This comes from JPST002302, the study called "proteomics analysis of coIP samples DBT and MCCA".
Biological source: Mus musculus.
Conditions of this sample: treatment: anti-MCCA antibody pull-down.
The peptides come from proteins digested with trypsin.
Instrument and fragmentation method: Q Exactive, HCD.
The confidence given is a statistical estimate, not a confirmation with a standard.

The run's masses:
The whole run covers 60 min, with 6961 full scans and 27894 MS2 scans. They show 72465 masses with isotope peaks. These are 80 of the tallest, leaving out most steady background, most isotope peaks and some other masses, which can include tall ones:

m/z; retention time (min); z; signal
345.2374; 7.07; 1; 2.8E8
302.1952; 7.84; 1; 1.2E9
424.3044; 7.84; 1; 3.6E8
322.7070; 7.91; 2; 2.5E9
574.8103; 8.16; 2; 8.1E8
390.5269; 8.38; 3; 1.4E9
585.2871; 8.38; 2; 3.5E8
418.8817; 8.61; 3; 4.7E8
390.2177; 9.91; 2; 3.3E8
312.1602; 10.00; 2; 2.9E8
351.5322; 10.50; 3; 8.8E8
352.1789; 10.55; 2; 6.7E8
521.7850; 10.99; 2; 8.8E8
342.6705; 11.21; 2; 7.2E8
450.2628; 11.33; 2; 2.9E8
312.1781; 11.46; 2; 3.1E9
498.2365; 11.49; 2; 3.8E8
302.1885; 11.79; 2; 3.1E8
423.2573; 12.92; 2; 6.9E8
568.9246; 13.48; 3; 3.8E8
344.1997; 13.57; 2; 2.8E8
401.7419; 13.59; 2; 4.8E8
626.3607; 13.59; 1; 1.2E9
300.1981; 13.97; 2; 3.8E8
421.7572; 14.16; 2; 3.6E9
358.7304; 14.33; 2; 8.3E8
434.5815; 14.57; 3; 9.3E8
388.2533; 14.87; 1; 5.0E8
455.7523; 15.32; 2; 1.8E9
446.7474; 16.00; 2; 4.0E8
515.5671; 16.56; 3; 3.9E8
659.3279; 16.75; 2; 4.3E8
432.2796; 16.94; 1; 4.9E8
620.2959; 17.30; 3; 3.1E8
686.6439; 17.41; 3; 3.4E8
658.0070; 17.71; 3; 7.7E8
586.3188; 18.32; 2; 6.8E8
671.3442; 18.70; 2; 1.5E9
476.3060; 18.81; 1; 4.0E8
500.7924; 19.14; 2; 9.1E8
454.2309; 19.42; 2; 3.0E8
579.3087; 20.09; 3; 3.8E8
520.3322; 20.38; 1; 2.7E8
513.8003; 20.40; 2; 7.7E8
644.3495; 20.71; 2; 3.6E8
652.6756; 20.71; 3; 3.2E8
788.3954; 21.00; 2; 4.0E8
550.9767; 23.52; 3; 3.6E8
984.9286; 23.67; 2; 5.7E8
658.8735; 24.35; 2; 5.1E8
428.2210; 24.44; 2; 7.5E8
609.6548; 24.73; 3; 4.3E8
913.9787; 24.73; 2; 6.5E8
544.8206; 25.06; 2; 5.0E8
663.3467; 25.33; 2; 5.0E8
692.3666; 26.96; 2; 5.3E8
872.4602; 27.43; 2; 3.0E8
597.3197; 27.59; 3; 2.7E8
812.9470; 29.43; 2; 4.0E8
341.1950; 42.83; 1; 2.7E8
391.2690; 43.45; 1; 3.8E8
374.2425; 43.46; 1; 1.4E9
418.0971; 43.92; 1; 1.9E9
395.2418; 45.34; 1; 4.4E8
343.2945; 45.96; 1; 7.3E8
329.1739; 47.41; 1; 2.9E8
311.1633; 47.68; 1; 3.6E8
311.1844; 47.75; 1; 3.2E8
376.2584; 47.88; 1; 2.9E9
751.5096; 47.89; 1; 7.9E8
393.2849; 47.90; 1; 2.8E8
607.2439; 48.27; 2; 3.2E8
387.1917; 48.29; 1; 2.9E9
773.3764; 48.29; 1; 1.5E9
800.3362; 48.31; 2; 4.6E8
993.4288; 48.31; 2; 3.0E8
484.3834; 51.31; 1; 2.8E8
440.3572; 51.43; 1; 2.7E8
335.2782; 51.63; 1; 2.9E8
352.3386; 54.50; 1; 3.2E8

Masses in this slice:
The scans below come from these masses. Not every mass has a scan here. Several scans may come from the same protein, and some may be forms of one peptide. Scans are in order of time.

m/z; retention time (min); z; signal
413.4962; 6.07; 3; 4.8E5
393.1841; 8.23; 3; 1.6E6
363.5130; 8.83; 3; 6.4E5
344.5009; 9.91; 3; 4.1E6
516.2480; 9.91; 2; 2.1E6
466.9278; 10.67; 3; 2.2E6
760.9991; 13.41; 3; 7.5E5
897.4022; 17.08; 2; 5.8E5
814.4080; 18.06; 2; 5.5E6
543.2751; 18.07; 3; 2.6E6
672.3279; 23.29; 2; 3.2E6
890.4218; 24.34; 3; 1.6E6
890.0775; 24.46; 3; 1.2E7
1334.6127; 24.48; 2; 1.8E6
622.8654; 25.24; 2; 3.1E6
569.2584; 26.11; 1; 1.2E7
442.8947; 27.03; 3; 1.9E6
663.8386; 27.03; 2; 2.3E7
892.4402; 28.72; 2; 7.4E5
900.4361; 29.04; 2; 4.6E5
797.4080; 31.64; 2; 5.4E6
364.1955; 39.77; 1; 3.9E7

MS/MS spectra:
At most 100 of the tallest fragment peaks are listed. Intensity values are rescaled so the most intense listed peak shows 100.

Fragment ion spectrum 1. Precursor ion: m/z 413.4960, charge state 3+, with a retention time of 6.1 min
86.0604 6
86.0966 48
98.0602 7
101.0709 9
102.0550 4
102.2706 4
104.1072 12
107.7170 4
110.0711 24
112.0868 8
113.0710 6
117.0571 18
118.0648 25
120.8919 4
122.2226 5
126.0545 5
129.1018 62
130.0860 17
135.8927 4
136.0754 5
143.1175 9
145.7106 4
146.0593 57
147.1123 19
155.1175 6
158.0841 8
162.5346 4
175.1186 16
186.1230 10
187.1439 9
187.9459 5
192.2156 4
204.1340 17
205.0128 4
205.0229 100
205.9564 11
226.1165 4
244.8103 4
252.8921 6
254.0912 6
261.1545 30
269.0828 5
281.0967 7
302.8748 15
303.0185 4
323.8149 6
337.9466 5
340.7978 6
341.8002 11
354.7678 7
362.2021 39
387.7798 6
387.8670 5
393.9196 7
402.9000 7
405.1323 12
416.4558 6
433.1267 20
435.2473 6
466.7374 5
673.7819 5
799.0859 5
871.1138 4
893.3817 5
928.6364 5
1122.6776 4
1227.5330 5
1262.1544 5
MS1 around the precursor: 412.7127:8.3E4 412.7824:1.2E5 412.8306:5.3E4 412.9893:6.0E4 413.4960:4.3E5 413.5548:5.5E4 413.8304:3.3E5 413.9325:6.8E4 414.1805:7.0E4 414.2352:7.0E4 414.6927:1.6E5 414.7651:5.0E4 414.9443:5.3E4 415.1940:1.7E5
Potential peptides: no peptide assigned

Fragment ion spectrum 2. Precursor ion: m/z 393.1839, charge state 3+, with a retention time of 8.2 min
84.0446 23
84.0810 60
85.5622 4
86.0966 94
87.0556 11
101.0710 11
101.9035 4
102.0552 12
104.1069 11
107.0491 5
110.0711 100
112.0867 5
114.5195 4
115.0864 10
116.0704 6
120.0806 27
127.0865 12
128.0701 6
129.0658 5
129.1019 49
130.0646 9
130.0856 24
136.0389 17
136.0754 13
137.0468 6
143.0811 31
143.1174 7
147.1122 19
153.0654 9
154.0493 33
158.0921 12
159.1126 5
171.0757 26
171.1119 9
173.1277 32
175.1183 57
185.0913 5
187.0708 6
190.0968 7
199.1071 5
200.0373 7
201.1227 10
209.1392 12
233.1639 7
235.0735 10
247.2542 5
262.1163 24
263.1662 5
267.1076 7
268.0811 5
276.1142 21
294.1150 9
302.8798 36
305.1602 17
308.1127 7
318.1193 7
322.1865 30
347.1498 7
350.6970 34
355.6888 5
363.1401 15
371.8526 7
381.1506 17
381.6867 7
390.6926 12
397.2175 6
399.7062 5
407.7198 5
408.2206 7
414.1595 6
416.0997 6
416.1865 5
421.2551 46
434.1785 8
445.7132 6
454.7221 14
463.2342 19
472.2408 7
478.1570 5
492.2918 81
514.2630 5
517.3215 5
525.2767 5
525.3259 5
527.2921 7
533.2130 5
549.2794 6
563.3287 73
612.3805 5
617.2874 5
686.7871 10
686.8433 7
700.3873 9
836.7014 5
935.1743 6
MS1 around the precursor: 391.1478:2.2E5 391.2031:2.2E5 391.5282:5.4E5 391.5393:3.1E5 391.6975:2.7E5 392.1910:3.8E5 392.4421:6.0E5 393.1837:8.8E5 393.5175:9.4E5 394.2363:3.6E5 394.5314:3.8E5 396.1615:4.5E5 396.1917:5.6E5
Potential peptides:
#1 SM(ox)Q(deam)NHAAVFR: 0.75
#2 SM(ox)QN(deam)HAAVFR: 0.20
Same sequence; the site is what is uncertain.
From: Succinate dehydrogenase [ubiquinone] flavoprotein subunit, mitochondrial (Sdha, Q8K2B3)
Fragment assignments (top candidate): 87.0556 imm N; 110.0711 imm H; 112.0867 imm R-NH3; 120.0806 imm F; 158.0921 y1-NH3+; 171.0757 b2-CH4SO+; 175.1183 y1+; 235.0735 b2+; 305.1602 y2-NH3+; 308.1127 b5++; 322.1865 y2+; 350.6970 y6++; 371.8526 p-CH4SO+++; 381.1506 int Q(deam)NH; 407.7198 y7++; 414.1595 b4-CH4SO+; 421.2551 y3+; 472.2408 y8++; 478.1570 b4+; 492.2918 y4+; 563.3287 y5+; 700.3873 y6+

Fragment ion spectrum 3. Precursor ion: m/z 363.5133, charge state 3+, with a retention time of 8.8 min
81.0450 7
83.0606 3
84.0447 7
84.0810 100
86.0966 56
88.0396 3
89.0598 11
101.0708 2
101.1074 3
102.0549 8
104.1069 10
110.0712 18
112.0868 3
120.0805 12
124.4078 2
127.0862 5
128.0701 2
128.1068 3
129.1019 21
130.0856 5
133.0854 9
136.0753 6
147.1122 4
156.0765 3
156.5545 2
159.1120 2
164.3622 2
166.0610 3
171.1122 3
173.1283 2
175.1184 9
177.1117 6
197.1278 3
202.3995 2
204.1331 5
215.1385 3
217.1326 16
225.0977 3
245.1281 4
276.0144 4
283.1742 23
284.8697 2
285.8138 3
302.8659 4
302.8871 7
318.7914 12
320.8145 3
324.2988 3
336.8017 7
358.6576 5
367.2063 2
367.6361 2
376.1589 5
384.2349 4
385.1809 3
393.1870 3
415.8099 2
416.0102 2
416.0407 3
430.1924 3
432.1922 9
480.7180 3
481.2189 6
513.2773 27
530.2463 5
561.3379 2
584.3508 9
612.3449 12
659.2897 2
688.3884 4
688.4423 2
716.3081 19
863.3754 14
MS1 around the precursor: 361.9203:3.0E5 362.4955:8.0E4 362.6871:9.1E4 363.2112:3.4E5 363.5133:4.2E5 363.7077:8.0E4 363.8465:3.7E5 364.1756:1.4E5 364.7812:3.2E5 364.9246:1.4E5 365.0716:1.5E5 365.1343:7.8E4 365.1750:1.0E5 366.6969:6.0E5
Potential peptides:
#1 KPFGEHW(diox)R: 0.90
From: Succinate dehydrogenase [ubiquinone] flavoprotein subunit, mitochondrial (Sdha, Q8K2B3)
Fragment assignments: 84.0447 imm E-H2O; 84.0810 imm K-NH3; 101.1074 a1+; 102.0549 imm E; 110.0712 imm H; 112.0868 imm R-NH3; 120.0805 imm F; 175.1184 y1+; 320.8145 y7+++; 358.6576 y5++; 376.1589 y2-NH3+; 393.1870 y2+; 432.1922 y6++; 480.7180 y7++; 530.2463 y3+; 659.2897 y4+; 716.3081 y5+; 863.3754 y6+

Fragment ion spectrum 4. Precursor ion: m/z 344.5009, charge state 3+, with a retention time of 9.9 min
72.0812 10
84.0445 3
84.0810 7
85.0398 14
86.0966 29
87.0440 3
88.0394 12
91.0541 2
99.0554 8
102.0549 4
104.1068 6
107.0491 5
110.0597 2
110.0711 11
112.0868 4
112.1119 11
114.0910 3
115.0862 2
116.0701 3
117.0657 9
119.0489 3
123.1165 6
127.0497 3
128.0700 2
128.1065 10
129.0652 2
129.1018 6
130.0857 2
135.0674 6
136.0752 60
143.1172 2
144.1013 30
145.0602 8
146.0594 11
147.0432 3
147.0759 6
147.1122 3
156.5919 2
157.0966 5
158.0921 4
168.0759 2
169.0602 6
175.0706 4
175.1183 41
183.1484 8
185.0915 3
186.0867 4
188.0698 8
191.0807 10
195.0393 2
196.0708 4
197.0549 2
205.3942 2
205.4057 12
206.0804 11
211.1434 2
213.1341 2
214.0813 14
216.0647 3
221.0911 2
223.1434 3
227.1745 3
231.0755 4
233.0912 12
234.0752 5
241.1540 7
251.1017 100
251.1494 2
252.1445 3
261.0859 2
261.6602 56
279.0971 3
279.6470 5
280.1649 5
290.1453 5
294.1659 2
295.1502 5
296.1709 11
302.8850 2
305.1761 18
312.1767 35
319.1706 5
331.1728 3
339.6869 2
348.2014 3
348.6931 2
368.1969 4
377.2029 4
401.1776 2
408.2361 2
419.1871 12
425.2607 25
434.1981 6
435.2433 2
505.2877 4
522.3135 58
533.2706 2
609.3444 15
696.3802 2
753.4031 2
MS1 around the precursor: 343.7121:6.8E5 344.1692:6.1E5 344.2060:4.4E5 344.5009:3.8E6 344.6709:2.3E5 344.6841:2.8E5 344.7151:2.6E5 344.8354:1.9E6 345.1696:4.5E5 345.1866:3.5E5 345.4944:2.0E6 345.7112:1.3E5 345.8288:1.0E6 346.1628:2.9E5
Potential peptides:
#1 DYGSSPLHR: 0.99
From: Polypyrimidine tract-binding protein 1 (Ptbp1, P17225)
Fragment assignments: 86.0966 imm L/I; 88.0394 a1+; 110.0711 imm H; 112.0868 imm R-NH3; 117.0657 int GS-CO; 127.0497 int GS-H2O; 136.0752 imm Y; 145.0602 int GS; 147.0759 int SS-CO; 156.5919 y2++; 157.0966 int SP-CO; 158.0921 y1-NH3+; 175.0706 int SS; 175.1183 y1+; 183.1484 int PL-CO; 185.0915 int SP; 211.1434 int PL; 213.1341 y3++; 221.0911 int YG; 251.1017 a2+; 251.1494 int LH; 261.0859 b2-H2O+; 261.6602 y4++; 279.0971 b2+; 294.1659 y2-H2O+; 295.1502 y2-NH3+; 296.1709 y5-H2O++; 305.1761 y5++; 312.1767 y2+; 339.6869 y6-H2O++; 348.2014 int PLH; 348.6931 y6++; 368.1969 y7-H2O++; 377.2029 y7++; 408.2361 y3-NH3+; 425.2607 y3+; 505.2877 y4-NH3+; 522.3135 y4+; 609.3444 y5+; 696.3802 y6+; 753.4031 y7+

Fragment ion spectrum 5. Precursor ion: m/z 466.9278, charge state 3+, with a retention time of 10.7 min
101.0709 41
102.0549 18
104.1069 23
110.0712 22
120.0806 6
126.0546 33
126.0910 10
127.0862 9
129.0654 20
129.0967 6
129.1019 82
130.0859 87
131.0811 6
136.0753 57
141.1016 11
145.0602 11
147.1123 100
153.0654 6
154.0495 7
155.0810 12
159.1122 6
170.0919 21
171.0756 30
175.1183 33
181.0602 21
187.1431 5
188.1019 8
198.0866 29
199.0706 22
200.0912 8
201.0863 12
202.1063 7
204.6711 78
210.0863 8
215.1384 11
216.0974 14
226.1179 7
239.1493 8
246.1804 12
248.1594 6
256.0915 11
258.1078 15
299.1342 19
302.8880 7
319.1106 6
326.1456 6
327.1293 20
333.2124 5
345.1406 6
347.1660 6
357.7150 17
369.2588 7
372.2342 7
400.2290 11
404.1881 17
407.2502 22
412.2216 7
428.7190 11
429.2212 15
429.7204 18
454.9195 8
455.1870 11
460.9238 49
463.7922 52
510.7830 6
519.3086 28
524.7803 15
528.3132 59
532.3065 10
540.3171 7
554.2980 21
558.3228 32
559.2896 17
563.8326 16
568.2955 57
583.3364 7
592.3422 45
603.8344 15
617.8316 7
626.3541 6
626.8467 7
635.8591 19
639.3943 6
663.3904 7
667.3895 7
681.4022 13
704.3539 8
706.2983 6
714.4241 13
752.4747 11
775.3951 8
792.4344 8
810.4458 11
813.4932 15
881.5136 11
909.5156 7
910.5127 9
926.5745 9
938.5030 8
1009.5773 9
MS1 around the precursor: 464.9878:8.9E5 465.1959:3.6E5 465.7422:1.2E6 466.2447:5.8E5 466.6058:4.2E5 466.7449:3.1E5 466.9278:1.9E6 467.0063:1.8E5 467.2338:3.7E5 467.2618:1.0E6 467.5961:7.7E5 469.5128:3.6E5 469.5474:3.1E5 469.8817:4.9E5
Potential peptides:
#1 QSGAELVRPGASVK: 0.99
From: Igh protein (Igh, Q505N9)
Fragment assignments: 101.0709 a1+; 102.0549 imm E; 127.0862 int PG-CO; 129.0654 int GA; 129.1019 y1-H2O+; 130.0859 y1-NH3+; 145.0602 int SG; 147.1123 y1+; 155.0810 int PG; 188.1019 a2+; 198.0866 b2-H2O+; 199.0706 b2-NH3+; 201.0863 int AE; 216.0974 b2+; 226.1179 int PGA; 246.1804 y2+; 256.0915 b3-NH3+; 258.1078 int GAE; 326.1456 b4-H2O+; 327.1293 b4-NH3+; 333.2124 y3+; 345.1406 int SGAE; 357.7150 y7++; 369.2588 int LVR; 407.2502 y8++; 412.2216 b8-H2O++; 455.1870 b5-H2O+; 460.9238 p-H2O+++; 463.7922 y9++; 519.3086 y10-H2O++; 524.7803 b11-H2O++; 528.3132 y10++; 540.3171 y6-H2O+; 558.3228 y6+; 563.8326 y11++; 568.2955 b12-H2O++; 583.3364 y12-H2O++; 592.3422 y12++; 617.8316 b13-H2O++; 635.8591 y13++; 714.4241 y7+; 813.4932 y8+; 910.5127 a9+; 926.5745 y9+; 938.5030 b9+

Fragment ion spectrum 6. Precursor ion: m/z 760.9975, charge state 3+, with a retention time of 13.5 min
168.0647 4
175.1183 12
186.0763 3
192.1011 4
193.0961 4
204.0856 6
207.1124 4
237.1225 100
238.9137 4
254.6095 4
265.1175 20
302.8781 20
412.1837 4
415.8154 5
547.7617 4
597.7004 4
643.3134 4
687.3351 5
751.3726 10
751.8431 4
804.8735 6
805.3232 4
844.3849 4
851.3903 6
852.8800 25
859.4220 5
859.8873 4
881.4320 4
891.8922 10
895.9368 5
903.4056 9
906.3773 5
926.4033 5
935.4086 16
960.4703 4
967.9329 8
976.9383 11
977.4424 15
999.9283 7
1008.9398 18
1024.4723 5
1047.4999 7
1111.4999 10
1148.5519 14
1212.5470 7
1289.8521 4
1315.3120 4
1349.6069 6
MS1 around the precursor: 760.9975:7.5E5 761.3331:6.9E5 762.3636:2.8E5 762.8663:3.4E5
Potential peptides:
#1 TYFSC(pam)TSAHTSTGDGTAM(ox)VTR: 0.90
From: Succinate dehydrogenase [ubiquinone] flavoprotein subunit, mitochondrial (Sdha, Q8K2B3)
Fragment assignments: 175.1183 y1+; 237.1225 a2+; 265.1175 b2+; 412.1837 b3+; 751.3726 y7+; 804.8735 y16++; 859.4220 y9-CH4SO+; 859.8873 y17-CH4SO++; 891.8922 y17++; 903.4056 y18-CH4SO++; 926.4033 y18-H2O++; 935.4086 y18++; 960.4703 y10-CH4SO+; 976.9383 y19-CH4SO++; 977.4424 y19-CH4SO++ M+1; 999.9283 y19-H2O++; 1008.9398 y19++; 1024.4723 y10+; 1047.4999 y11-CH4SO+; 1111.4999 y11+; 1148.5519 y12-CH4SO+; 1212.5470 y12+; 1349.6069 y13+

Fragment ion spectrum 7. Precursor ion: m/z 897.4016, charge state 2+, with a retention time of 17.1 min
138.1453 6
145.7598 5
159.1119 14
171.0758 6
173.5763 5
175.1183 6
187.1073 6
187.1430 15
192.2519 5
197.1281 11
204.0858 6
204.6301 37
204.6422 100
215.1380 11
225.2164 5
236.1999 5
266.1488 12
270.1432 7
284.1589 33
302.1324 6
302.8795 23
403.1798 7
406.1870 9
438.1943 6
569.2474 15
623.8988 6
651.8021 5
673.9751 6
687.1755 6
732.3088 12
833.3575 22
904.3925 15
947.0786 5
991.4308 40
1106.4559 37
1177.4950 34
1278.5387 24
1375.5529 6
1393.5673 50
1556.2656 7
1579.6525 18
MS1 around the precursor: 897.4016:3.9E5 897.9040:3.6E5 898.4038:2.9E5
Potential peptides:
#1 ITSVDTADSATYYC(cam)AR: 0.75
Fragment assignments: 159.1119 int SV-CO; 175.1183 y1+; 187.1073 int SV; 187.1430 a2+; 197.1281 b2-H2O+; 215.1380 b2+; 284.1589 b3-H2O+; 302.1324 int SVD; 403.1798 int TSVD; 406.1870 y3+; 569.2474 y4+; 732.3088 y5+; 833.3575 y6+; 904.3925 y7+; 991.4308 y8+; 1106.4559 y9+; 1177.4950 y10+; 1278.5387 y11+; 1375.5529 y12-H2O+; 1393.5673 y12+; 1579.6525 y14+

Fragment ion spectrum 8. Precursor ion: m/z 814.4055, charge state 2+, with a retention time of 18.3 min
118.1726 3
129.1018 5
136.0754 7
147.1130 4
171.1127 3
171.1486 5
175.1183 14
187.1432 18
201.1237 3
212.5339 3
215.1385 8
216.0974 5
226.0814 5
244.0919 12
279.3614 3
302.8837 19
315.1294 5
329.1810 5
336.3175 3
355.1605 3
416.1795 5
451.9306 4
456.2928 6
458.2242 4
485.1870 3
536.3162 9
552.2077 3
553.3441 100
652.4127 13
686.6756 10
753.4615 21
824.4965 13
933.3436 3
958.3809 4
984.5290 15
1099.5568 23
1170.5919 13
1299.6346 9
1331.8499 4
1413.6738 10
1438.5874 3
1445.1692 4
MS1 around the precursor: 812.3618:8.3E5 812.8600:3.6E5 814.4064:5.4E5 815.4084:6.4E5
Potential peptides:
#1 TLNEADC(cam)ATVPPAIR: 0.99
From: Succinate dehydrogenase [ubiquinone] flavoprotein subunit, mitochondrial (Sdha, Q8K2B3)
Fragment assignments: 175.1183 y1+; 187.1432 a2+; 201.1237 int TV; 215.1385 b2+; 216.0974 int NE-CO; 226.0814 int NE-H2O; 244.0919 int NE; 315.1294 int NEA; 329.1810 b3+; 456.2928 y4+; 458.2242 b4+; 536.3162 y5-NH3+; 553.3441 y5+; 652.4127 y6+; 753.4615 y7+; 824.4965 y8+; 984.5290 y9+; 1099.5568 y10+; 1170.5919 y11+; 1299.6346 y12+; 1413.6738 y13+

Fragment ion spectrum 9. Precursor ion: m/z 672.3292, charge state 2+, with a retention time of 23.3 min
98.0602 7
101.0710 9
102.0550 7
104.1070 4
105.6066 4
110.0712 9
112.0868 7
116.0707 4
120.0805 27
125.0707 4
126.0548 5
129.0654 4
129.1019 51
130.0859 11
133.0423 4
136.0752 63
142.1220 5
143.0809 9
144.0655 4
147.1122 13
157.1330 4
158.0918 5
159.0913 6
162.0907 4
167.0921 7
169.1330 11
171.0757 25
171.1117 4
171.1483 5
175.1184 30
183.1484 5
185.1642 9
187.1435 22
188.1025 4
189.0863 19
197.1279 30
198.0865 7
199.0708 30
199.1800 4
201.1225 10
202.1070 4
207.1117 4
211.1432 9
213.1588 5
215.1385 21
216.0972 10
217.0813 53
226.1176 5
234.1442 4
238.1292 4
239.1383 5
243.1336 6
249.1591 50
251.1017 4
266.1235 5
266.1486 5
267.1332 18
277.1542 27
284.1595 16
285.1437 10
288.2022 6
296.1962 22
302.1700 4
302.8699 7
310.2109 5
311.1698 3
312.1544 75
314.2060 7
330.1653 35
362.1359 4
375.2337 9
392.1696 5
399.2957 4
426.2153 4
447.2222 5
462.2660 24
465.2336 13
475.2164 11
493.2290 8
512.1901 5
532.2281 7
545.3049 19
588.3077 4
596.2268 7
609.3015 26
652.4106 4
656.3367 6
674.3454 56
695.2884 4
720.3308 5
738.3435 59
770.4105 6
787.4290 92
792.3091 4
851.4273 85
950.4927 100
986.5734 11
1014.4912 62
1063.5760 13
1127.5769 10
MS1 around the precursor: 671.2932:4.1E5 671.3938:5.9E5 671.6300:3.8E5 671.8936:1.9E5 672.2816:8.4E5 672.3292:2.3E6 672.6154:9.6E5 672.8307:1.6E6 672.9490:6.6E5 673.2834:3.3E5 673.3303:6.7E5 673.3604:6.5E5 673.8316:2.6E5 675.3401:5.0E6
Potential peptides:
#1 N(deam)TLYLEM(ox)SSLR: 0.99
From: IgA heavy chain variable region (K7TDT7)
Fragment assignments: 102.0550 imm E; 112.0868 imm R-NH3; 136.0752 imm Y; 158.0918 y1-NH3+; 175.1184 y1+; 189.0863 a2+; 199.0708 b2-H2O+; 217.0813 b2+; 288.2022 y2+; 302.1700 a3+; 312.1544 b3-H2O+; 330.1653 b3+; 375.2337 y3+; 426.2153 y7++; 462.2660 y4+; 465.2336 a4+; 475.2164 b4-H2O+; 493.2290 b4+; 545.3049 y5-CH4SO+; 588.3077 b5-H2O+; 609.3015 y5+; 674.3454 y6-CH4SO+; 720.3308 y6-H2O+; 738.3435 y6+; 787.4290 y7-CH4SO+; 851.4273 y7+; 950.4927 y8-CH4SO+; 1014.4912 y8+; 1063.5760 y9-CH4SO+; 1127.5769 y9+

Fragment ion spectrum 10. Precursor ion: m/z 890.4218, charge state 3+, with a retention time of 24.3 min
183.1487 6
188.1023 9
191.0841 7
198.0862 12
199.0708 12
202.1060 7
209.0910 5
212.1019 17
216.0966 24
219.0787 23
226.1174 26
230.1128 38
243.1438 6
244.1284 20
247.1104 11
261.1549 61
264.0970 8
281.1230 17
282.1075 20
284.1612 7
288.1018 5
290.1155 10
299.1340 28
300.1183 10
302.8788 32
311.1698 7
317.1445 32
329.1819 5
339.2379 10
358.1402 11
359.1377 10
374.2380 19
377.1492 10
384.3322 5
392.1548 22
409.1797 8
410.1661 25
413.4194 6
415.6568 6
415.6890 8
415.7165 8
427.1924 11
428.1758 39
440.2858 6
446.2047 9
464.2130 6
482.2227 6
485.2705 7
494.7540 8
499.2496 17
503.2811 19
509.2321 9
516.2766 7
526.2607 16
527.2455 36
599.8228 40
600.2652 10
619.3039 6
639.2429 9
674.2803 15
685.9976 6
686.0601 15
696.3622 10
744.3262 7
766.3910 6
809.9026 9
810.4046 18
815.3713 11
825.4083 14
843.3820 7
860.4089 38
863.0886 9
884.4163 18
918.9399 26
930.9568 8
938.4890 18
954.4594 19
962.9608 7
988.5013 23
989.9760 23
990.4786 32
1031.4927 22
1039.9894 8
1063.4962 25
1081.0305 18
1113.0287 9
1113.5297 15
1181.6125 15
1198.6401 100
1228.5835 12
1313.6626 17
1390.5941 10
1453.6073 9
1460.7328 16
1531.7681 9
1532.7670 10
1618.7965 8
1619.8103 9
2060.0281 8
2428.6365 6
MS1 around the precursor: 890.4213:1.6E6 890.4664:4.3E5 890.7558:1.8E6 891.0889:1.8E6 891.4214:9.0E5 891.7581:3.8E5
Potential peptides:
#1 QSTQVM(ox)AASMSAFDPLKNQDEINK: 0.99
From: TFG protein (Tfg, Q9Z1A1)
Fragment assignments: 188.1023 a2+; 191.0841 int M(ox)A-CO; 198.0862 b2-H2O+; 199.0708 b2-NH3+; 212.1019 int TQ-H2O; 216.0966 b2+; 219.0787 int M(ox)A; 230.1128 int TQ; 243.1438 y2-H2O+; 244.1284 y2-NH3+; 247.1104 int VM(ox); 261.1549 y2+; 290.1155 int M(ox)AA; 299.1340 b3-H2O+; 300.1183 b3-NH3+; 311.1698 int TQV-H2O; 317.1445 b3+; 329.1819 int TQV; 339.2379 int PLK; 374.2380 y3+; 377.1492 int M(ox)AAS; 427.1924 b4-H2O+; 428.1758 b4-NH3+; 446.2047 int QVM(ox)A; 485.2705 y4-H2O+; 494.7540 y8++; 503.2811 y4+; 526.2607 b5-H2O+; 527.2455 b5-NH3+; 599.8228 y10++; 674.2803 b6-NH3+; 696.3622 int PLKNQD; 744.3262 b7-H2O+; 766.3910 y13++; 809.9026 y14++; 815.3713 b8-H2O+; 843.3820 y7-NH3+; 860.4089 y7+; 884.4163 p-H2O+++; 918.9399 y16++; 954.4594 y17++; 988.5013 y8+; 989.9760 y18++; 990.4786 y18++ M+1; 1031.4927 y19-CH4SO++; 1063.4962 y19++; 1081.0305 y20-CH4SO++; 1113.0287 y20++; 1113.5297 y20++ M+1; 1181.6125 y10-NH3+; 1198.6401 y10+; 1313.6626 y11+; 1453.6073 b14-H2O+; 1460.7328 y12+; 1531.7681 y13+; 1532.7670 y13+ M+1; 1618.7965 y14+; 1619.8103 y14+ M+1

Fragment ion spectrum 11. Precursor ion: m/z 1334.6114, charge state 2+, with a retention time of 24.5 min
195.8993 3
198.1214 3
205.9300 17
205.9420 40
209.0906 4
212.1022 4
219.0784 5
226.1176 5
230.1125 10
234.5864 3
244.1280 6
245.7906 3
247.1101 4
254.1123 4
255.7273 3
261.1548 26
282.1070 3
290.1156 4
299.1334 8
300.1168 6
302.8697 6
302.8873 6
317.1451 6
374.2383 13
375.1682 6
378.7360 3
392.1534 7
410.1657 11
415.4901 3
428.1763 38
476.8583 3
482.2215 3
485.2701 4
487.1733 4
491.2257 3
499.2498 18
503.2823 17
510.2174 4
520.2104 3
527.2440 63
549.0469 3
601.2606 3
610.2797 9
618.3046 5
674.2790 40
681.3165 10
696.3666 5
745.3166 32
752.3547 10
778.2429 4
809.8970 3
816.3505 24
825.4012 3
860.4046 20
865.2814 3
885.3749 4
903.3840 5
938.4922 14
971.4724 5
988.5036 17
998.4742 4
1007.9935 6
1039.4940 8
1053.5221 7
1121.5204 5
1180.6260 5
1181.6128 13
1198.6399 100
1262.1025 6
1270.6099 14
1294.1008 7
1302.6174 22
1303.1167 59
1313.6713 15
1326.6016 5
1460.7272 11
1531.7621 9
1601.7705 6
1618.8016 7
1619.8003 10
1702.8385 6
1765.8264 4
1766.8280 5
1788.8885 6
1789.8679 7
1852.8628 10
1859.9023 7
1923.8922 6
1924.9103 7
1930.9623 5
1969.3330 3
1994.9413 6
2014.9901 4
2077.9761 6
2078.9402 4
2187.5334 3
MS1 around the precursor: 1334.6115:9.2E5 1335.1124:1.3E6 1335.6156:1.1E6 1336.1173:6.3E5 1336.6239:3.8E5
Relative to scan 10, the neutral mass is about 1.04 Da lighter. Recurring here: that scan's y7+, y8+, y10+, y11+, y12+, y13+, y14+ and y14++.
Potential peptides:
#1 (pyro)-QSTQVM(ox)AASM(ox)SAFDPLKNQDEINK: 0.99
From: TFG protein (Tfg, Q9Z1A1)
Fragment assignments: 212.1022 int TQ-H2O; 219.0784 int M(ox)A; 230.1125 int TQ; 244.1280 y2-NH3+; 247.1101 int VM(ox); 261.1548 y2+; 282.1070 b3-H2O+; 290.1156 int M(ox)AA; 299.1334 int STQ-H2O; 300.1168 b3+; 317.1451 int STQ; 374.2383 y3+; 375.1682 int QVM(ox); 410.1657 b4-H2O+; 428.1763 b4+; 485.2701 y4-H2O+; 487.1733 int NQDE; 499.2498 a5+; 503.2823 y4+; 510.2174 b5-NH3+; 527.2440 b5+; 610.2797 b6-CH4SO+; 618.3046 y5+; 674.2790 b6+; 681.3165 b7-CH4SO+; 696.3666 int PLKNQD; 745.3166 b7+; 752.3547 b8-CH4SO+; 809.8970 y14++; 816.3505 b8+; 860.4046 y7+; 885.3749 b9-H2O+; 903.3840 b9+; 971.4724 y8-NH3+; 988.5036 y8+; 1180.6260 y10-H2O+; 1181.6128 y10-NH3+; 1198.6399 y10+; 1302.6174 p-CH4SO++; 1303.1167 p-CH4SO++ M+1; 1313.6713 y11+; 1460.7272 y12+; 1531.7621 y13+; 1601.7705 y14-NH3+; 1618.8016 y14+; 1619.8003 y14+ M+1; 1765.8264 y15+; 1766.8280 y15+ M+1; 1852.8628 y16+; 1859.9023 y17-CH4SO+; 1923.8922 y17+; 1924.9103 y17+ M+1; 1994.9413 y18+; 2077.9761 y19-CH4SO+

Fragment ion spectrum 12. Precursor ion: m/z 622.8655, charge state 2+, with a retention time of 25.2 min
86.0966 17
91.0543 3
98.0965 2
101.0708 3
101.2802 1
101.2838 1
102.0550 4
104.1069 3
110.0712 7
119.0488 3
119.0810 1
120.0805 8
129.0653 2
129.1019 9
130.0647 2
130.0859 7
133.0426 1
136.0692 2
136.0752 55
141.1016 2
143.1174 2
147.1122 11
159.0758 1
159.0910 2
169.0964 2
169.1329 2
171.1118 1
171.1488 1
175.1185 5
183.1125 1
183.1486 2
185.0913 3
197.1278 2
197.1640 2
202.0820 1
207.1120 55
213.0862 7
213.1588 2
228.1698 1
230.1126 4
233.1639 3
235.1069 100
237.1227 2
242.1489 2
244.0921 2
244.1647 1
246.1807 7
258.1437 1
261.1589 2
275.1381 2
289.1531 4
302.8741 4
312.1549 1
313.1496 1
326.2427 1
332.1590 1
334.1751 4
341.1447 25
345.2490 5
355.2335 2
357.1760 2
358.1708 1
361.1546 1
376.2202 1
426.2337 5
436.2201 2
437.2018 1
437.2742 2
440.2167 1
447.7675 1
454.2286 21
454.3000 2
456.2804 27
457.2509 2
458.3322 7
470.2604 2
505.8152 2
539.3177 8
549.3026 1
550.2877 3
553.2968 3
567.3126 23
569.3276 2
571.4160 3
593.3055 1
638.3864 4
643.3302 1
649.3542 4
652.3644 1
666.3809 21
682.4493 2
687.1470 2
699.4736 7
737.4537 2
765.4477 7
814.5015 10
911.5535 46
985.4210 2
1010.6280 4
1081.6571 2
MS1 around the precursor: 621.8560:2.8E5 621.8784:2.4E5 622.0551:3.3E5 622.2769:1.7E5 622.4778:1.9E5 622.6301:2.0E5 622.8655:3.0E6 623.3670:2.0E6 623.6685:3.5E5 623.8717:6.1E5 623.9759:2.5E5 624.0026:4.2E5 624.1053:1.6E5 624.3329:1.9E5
Potential peptides:
#1 YAVPDQILVVK: 0.99
From: Acetyl-coenzyme A synthetase 2-like, mitochondrial (Acss1, Q99NB1)
Fragment assignments: 86.0966 imm L/I; 101.0708 imm Q; 129.1019 y1-H2O+; 130.0859 y1-NH3+; 136.0752 imm Y; 143.1174 int AV-CO; 147.1122 y1+; 169.1329 int VP-CO; 171.1118 int AV; 185.0913 int PD-CO; 197.1278 int VP; 207.1120 a2+; 213.0862 int PD; 213.1588 int LV; 228.1698 y2-H2O+; 235.1069 b2+; 242.1489 int QI; 244.0921 int DQ; 246.1807 y2+; 312.1549 int VPD; 326.2427 int ILV; 334.1751 b3+; 341.1447 int PDQ; 345.2490 y3+; 355.2335 int QIL; 357.1760 int DQI; 447.7675 y8-NH3++; 454.2286 int PDQI; 454.3000 int QILV; 456.2804 y8++; 458.3322 y4+; 470.2604 int DQIL; 505.8152 y9++; 567.3126 int PDQIL; 571.4160 y5+; 666.3809 int PDQILV; 682.4493 y6-NH3+; 699.4736 y6+; 814.5015 y7+; 911.5535 y8+; 1010.6280 y9+; 1081.6571 y10+

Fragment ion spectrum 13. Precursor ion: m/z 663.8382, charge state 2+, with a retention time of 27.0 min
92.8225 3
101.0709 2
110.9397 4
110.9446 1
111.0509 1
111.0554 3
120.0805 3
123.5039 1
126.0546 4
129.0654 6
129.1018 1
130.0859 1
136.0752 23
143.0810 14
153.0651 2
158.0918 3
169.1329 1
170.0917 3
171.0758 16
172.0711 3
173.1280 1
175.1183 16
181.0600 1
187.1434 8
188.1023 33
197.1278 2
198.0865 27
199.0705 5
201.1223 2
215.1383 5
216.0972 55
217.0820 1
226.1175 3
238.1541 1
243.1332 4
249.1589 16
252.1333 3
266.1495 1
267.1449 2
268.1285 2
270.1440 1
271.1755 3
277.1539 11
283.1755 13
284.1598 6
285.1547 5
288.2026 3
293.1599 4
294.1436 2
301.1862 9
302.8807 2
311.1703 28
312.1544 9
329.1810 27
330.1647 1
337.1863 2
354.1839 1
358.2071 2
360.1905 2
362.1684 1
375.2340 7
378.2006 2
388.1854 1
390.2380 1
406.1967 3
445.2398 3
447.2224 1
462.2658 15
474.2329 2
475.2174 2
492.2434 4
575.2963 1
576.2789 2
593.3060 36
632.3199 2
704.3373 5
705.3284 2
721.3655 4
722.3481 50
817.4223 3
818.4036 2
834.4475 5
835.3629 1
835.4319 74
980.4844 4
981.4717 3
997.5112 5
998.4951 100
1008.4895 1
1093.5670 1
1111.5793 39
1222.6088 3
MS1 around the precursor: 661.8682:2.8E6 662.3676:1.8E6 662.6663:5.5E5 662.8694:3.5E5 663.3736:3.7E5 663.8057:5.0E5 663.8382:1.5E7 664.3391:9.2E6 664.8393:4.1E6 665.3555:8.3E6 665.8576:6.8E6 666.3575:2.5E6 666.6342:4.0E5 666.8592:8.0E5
Relative to scan 9, this peptide measures about 16.98 Da lighter. Shared peaks include scan 9's y1+, y2+, y3+ and y4+.
Potential peptides:
#1 NTLYLEMSSLR: 0.99
From: IgA heavy chain variable region (K7TDT7)
Fragment assignments: 136.0752 imm Y; 158.0918 y1-NH3+; 173.1280 int SL-CO; 175.1183 y1+; 187.1434 int TL-CO; 188.1023 a2+; 197.1278 int TL-H2O; 198.0865 b2-H2O+; 199.0705 b2-NH3+; 201.1223 int SL; 215.1383 int TL; 216.0972 b2+; 243.1332 int LE; 249.1589 int LY-CO; 271.1755 y2-NH3+; 277.1539 int LY; 288.2026 y2+; 301.1862 a3+; 311.1703 b3-H2O+; 312.1544 b3-NH3+; 329.1810 b3+; 358.2071 y3-NH3+; 360.1905 int TLY-H2O; 375.2340 y3+; 378.2006 int TLY; 388.1854 int YLE-H2O; 390.2380 int LYL; 406.1967 int YLE; 445.2398 y4-NH3+; 462.2658 y4+; 474.2329 b4-H2O+; 475.2174 b4-NH3+; 492.2434 b4+; 575.2963 y5-H2O+; 576.2789 y5-NH3+; 593.3060 y5+; 704.3373 y6-H2O+; 705.3284 y6-NH3+; 722.3481 y6+; 817.4223 y7-H2O+; 818.4036 y7-NH3+; 835.4319 y7+; 980.4844 y8-H2O+; 981.4717 y8-NH3+; 998.4951 y8+; 1093.5670 y9-H2O+; 1111.5793 y9+

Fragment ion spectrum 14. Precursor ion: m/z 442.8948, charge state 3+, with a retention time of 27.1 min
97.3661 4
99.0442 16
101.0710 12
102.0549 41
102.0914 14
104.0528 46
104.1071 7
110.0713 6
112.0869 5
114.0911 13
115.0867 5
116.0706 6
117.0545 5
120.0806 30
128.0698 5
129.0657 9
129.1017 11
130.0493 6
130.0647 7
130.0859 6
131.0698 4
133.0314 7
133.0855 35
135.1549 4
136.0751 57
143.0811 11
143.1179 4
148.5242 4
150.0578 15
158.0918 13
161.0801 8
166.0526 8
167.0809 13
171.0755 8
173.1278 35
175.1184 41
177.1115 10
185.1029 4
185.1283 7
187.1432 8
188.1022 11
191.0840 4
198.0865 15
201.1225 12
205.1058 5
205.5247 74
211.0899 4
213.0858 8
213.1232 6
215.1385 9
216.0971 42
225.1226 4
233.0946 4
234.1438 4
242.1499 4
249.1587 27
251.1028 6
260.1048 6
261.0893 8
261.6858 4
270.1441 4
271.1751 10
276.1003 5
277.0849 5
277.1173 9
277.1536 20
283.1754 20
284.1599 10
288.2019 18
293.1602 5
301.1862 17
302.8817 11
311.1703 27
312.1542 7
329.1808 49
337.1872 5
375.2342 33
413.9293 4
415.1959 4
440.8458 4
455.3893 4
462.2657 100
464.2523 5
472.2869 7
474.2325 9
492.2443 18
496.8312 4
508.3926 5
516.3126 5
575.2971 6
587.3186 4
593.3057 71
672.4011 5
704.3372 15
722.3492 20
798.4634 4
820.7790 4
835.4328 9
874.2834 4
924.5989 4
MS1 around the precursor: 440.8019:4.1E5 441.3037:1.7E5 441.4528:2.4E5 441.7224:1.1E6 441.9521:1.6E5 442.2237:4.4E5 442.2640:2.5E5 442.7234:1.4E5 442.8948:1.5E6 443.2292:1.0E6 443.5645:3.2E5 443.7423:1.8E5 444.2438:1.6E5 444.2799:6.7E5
The same neutral mass as scan 13, at another charge and at about the same time. The peaks in common include that scan's b4+, y1+, y2+, y3+, y4+, y5+, y6+ and y7+.
Potential peptides:
#1 NTLYLEMSSLR: 0.99
From: IgA heavy chain variable region (K7TDT7)
Fragment assignments: 102.0549 imm E; 104.0528 imm M; 112.0869 imm R-NH3; 136.0751 imm Y; 158.0918 y1-NH3+; 173.1278 int SL-CO; 175.1184 y1+; 187.1432 int TL-CO; 188.1022 a2+; 198.0865 b2-H2O+; 201.1225 int SL; 215.1385 int TL; 216.0971 b2+; 233.0946 int EM-CO; 249.1587 int LY-CO; 261.0893 int EM; 271.1751 y2-NH3+; 277.1536 int LY; 288.2019 y2+; 301.1862 a3+; 311.1703 b3-H2O+; 312.1542 b3-NH3+; 329.1808 b3+; 375.2342 y3+; 462.2657 y4+; 464.2523 a4+; 474.2325 b4-H2O+; 492.2443 b4+; 575.2971 y5-H2O+; 587.3186 b5-H2O+; 593.3057 y5+; 704.3372 y6-H2O+; 722.3492 y6+; 835.4328 y7+

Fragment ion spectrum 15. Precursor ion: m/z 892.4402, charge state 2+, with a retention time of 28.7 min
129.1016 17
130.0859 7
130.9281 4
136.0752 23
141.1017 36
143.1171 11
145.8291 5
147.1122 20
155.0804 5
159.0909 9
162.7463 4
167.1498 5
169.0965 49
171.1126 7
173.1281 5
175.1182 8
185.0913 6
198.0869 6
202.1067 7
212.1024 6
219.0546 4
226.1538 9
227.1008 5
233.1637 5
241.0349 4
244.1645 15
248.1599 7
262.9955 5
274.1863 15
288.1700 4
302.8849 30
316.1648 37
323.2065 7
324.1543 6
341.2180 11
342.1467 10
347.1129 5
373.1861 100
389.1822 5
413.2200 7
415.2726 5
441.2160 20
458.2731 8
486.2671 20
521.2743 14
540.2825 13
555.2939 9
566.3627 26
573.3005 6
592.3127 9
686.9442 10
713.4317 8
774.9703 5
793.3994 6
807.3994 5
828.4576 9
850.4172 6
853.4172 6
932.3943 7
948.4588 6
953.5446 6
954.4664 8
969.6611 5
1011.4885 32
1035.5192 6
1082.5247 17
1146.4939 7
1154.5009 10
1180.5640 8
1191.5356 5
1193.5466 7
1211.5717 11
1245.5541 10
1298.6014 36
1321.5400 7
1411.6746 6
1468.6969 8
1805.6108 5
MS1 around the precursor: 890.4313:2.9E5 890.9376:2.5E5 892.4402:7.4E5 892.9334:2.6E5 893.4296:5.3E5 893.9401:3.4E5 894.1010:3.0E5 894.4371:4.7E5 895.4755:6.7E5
Potential peptides:
#1 (+26)-AAFGLSEAGFNTAC(cam)LTK: 0.90
From: Succinate dehydrogenase [ubiquinone] flavoprotein subunit, mitochondrial (Sdha, Q8K2B3)
Fragment assignments: 129.1016 y1-H2O+; 130.0859 y1-NH3+; 141.1017 a2+; 143.1171 int GL-CO; 147.1122 y1+; 169.0965 b2+; 171.1126 int GL; 248.1599 y2+; 288.1700 a3+; 316.1648 b3+; 373.1861 b4+; 458.2731 a5+; 486.2671 b5+; 521.2743 y4+; 555.2939 b6-H2O+; 573.3005 b6+; 592.3127 y5+; 807.3994 y7+; 954.4664 y8+; 1011.4885 y9+; 1082.5247 y10+; 1193.5466 y11-H2O+; 1211.5717 y11+; 1298.6014 y12+; 1411.6746 y13+; 1468.6969 y14+

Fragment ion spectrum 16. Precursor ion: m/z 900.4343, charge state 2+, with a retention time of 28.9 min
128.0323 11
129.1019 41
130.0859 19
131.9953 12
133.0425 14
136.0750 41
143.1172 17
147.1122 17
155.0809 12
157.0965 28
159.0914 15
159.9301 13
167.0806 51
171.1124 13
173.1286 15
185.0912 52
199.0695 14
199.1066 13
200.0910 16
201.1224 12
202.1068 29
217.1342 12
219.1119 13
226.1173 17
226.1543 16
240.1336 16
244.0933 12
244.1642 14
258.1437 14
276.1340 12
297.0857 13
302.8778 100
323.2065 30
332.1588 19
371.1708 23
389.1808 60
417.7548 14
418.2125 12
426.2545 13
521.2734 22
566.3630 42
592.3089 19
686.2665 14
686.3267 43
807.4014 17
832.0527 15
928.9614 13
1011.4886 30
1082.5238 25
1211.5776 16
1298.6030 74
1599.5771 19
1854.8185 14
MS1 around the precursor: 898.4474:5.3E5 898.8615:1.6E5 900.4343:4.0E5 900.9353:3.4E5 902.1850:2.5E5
Compared with scan 15, the neutral mass is about 15.99 Da heavier. The peaks in common include that scan's y1+, y4+, y5+, y7+, y9+, y10+, y11+ and y12+. Moved by the same mass: that scan's b2+ to 185.0912, b3+ to 332.1588, b4+ to 389.1808.
Potential peptides:
#1 (ac)-AAFGLSEAGFNTAC(cam)LTK: 0.80
From: Succinate dehydrogenase [ubiquinone] flavoprotein subunit, mitochondrial (Sdha, Q8K2B3), if the peptide is right
Fragment assignments: 129.1019 y1-H2O+; 130.0859 y1-NH3+; 133.0425 imm C(cam); 147.1122 y1+; 157.0965 a2+; 167.0806 b2-H2O+; 185.0912 b2+; 240.1336 int GLS-H2O; 258.1437 int GLS; 276.1340 int AFG; 332.1588 b3+; 371.1708 b4-H2O+; 389.1808 b4+; 521.2734 y4+; 592.3089 y5+; 807.4014 y7+; 1011.4886 y9+; 1082.5238 y10+; 1211.5776 y11+; 1298.6030 y12+

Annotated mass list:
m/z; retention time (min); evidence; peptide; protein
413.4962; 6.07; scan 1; unknown; -
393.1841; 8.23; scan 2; SM(ox)Q(deam)NHAAVFR (site uncertain); Sdha
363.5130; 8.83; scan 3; KPFGEHW(diox)R; Sdha
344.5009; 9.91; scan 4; DYGSSPLHR; Ptbp1
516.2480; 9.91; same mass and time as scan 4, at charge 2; DYGSSPLHR; Ptbp1
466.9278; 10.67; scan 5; QSGAELVRPGASVK; Igh
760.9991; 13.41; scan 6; TYFSC(pam)TSAHTSTGDGTAM(ox)VTR; Sdha
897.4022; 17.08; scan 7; ITSVDTADSATYYC(cam)AR (uncertain); -
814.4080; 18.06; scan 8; TLNEADC(cam)ATVPPAIR; Sdha
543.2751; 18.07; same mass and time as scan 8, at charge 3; TLNEADC(cam)ATVPPAIR; Sdha
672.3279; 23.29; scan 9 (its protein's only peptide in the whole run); N(deam)TLYLEM(ox)SSLR; IgA heavy chain variable region (K7TDT7) (rests on one peptide)
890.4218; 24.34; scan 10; QSTQVM(ox)AASMSAFDPLKNQDEINK; Tfg
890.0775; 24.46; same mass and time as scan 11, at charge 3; (pyro)-QSTQVM(ox)AASM(ox)SAFDPLKNQDEINK; Tfg
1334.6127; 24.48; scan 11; (pyro)-QSTQVM(ox)AASM(ox)SAFDPLKNQDEINK; Tfg
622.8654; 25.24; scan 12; YAVPDQILVVK; Acss1
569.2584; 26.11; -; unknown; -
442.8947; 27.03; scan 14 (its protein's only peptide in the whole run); NTLYLEMSSLR; IgA heavy chain variable region (K7TDT7) (rests on one peptide)
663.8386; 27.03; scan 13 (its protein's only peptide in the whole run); NTLYLEMSSLR; IgA heavy chain variable region (K7TDT7) (rests on one peptide)
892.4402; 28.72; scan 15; (+26)-AAFGLSEAGFNTAC(cam)LTK; Sdha
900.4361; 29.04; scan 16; (ac)-AAFGLSEAGFNTAC(cam)LTK (uncertain); Sdha, if the peptide is right
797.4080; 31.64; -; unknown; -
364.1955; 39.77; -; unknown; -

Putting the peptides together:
- Scans 2, 3, 6, 8 and 15: 5 peptides of Succinate dehydrogenase [ubiquinone] flavoprotein subunit, mitochondrial (Sdha, Q8K2B3). These scans cover residues 76-92, 262-282, 518-527, 616-623 and 648-662 of its 664 residues. Scan 16 may belong here too.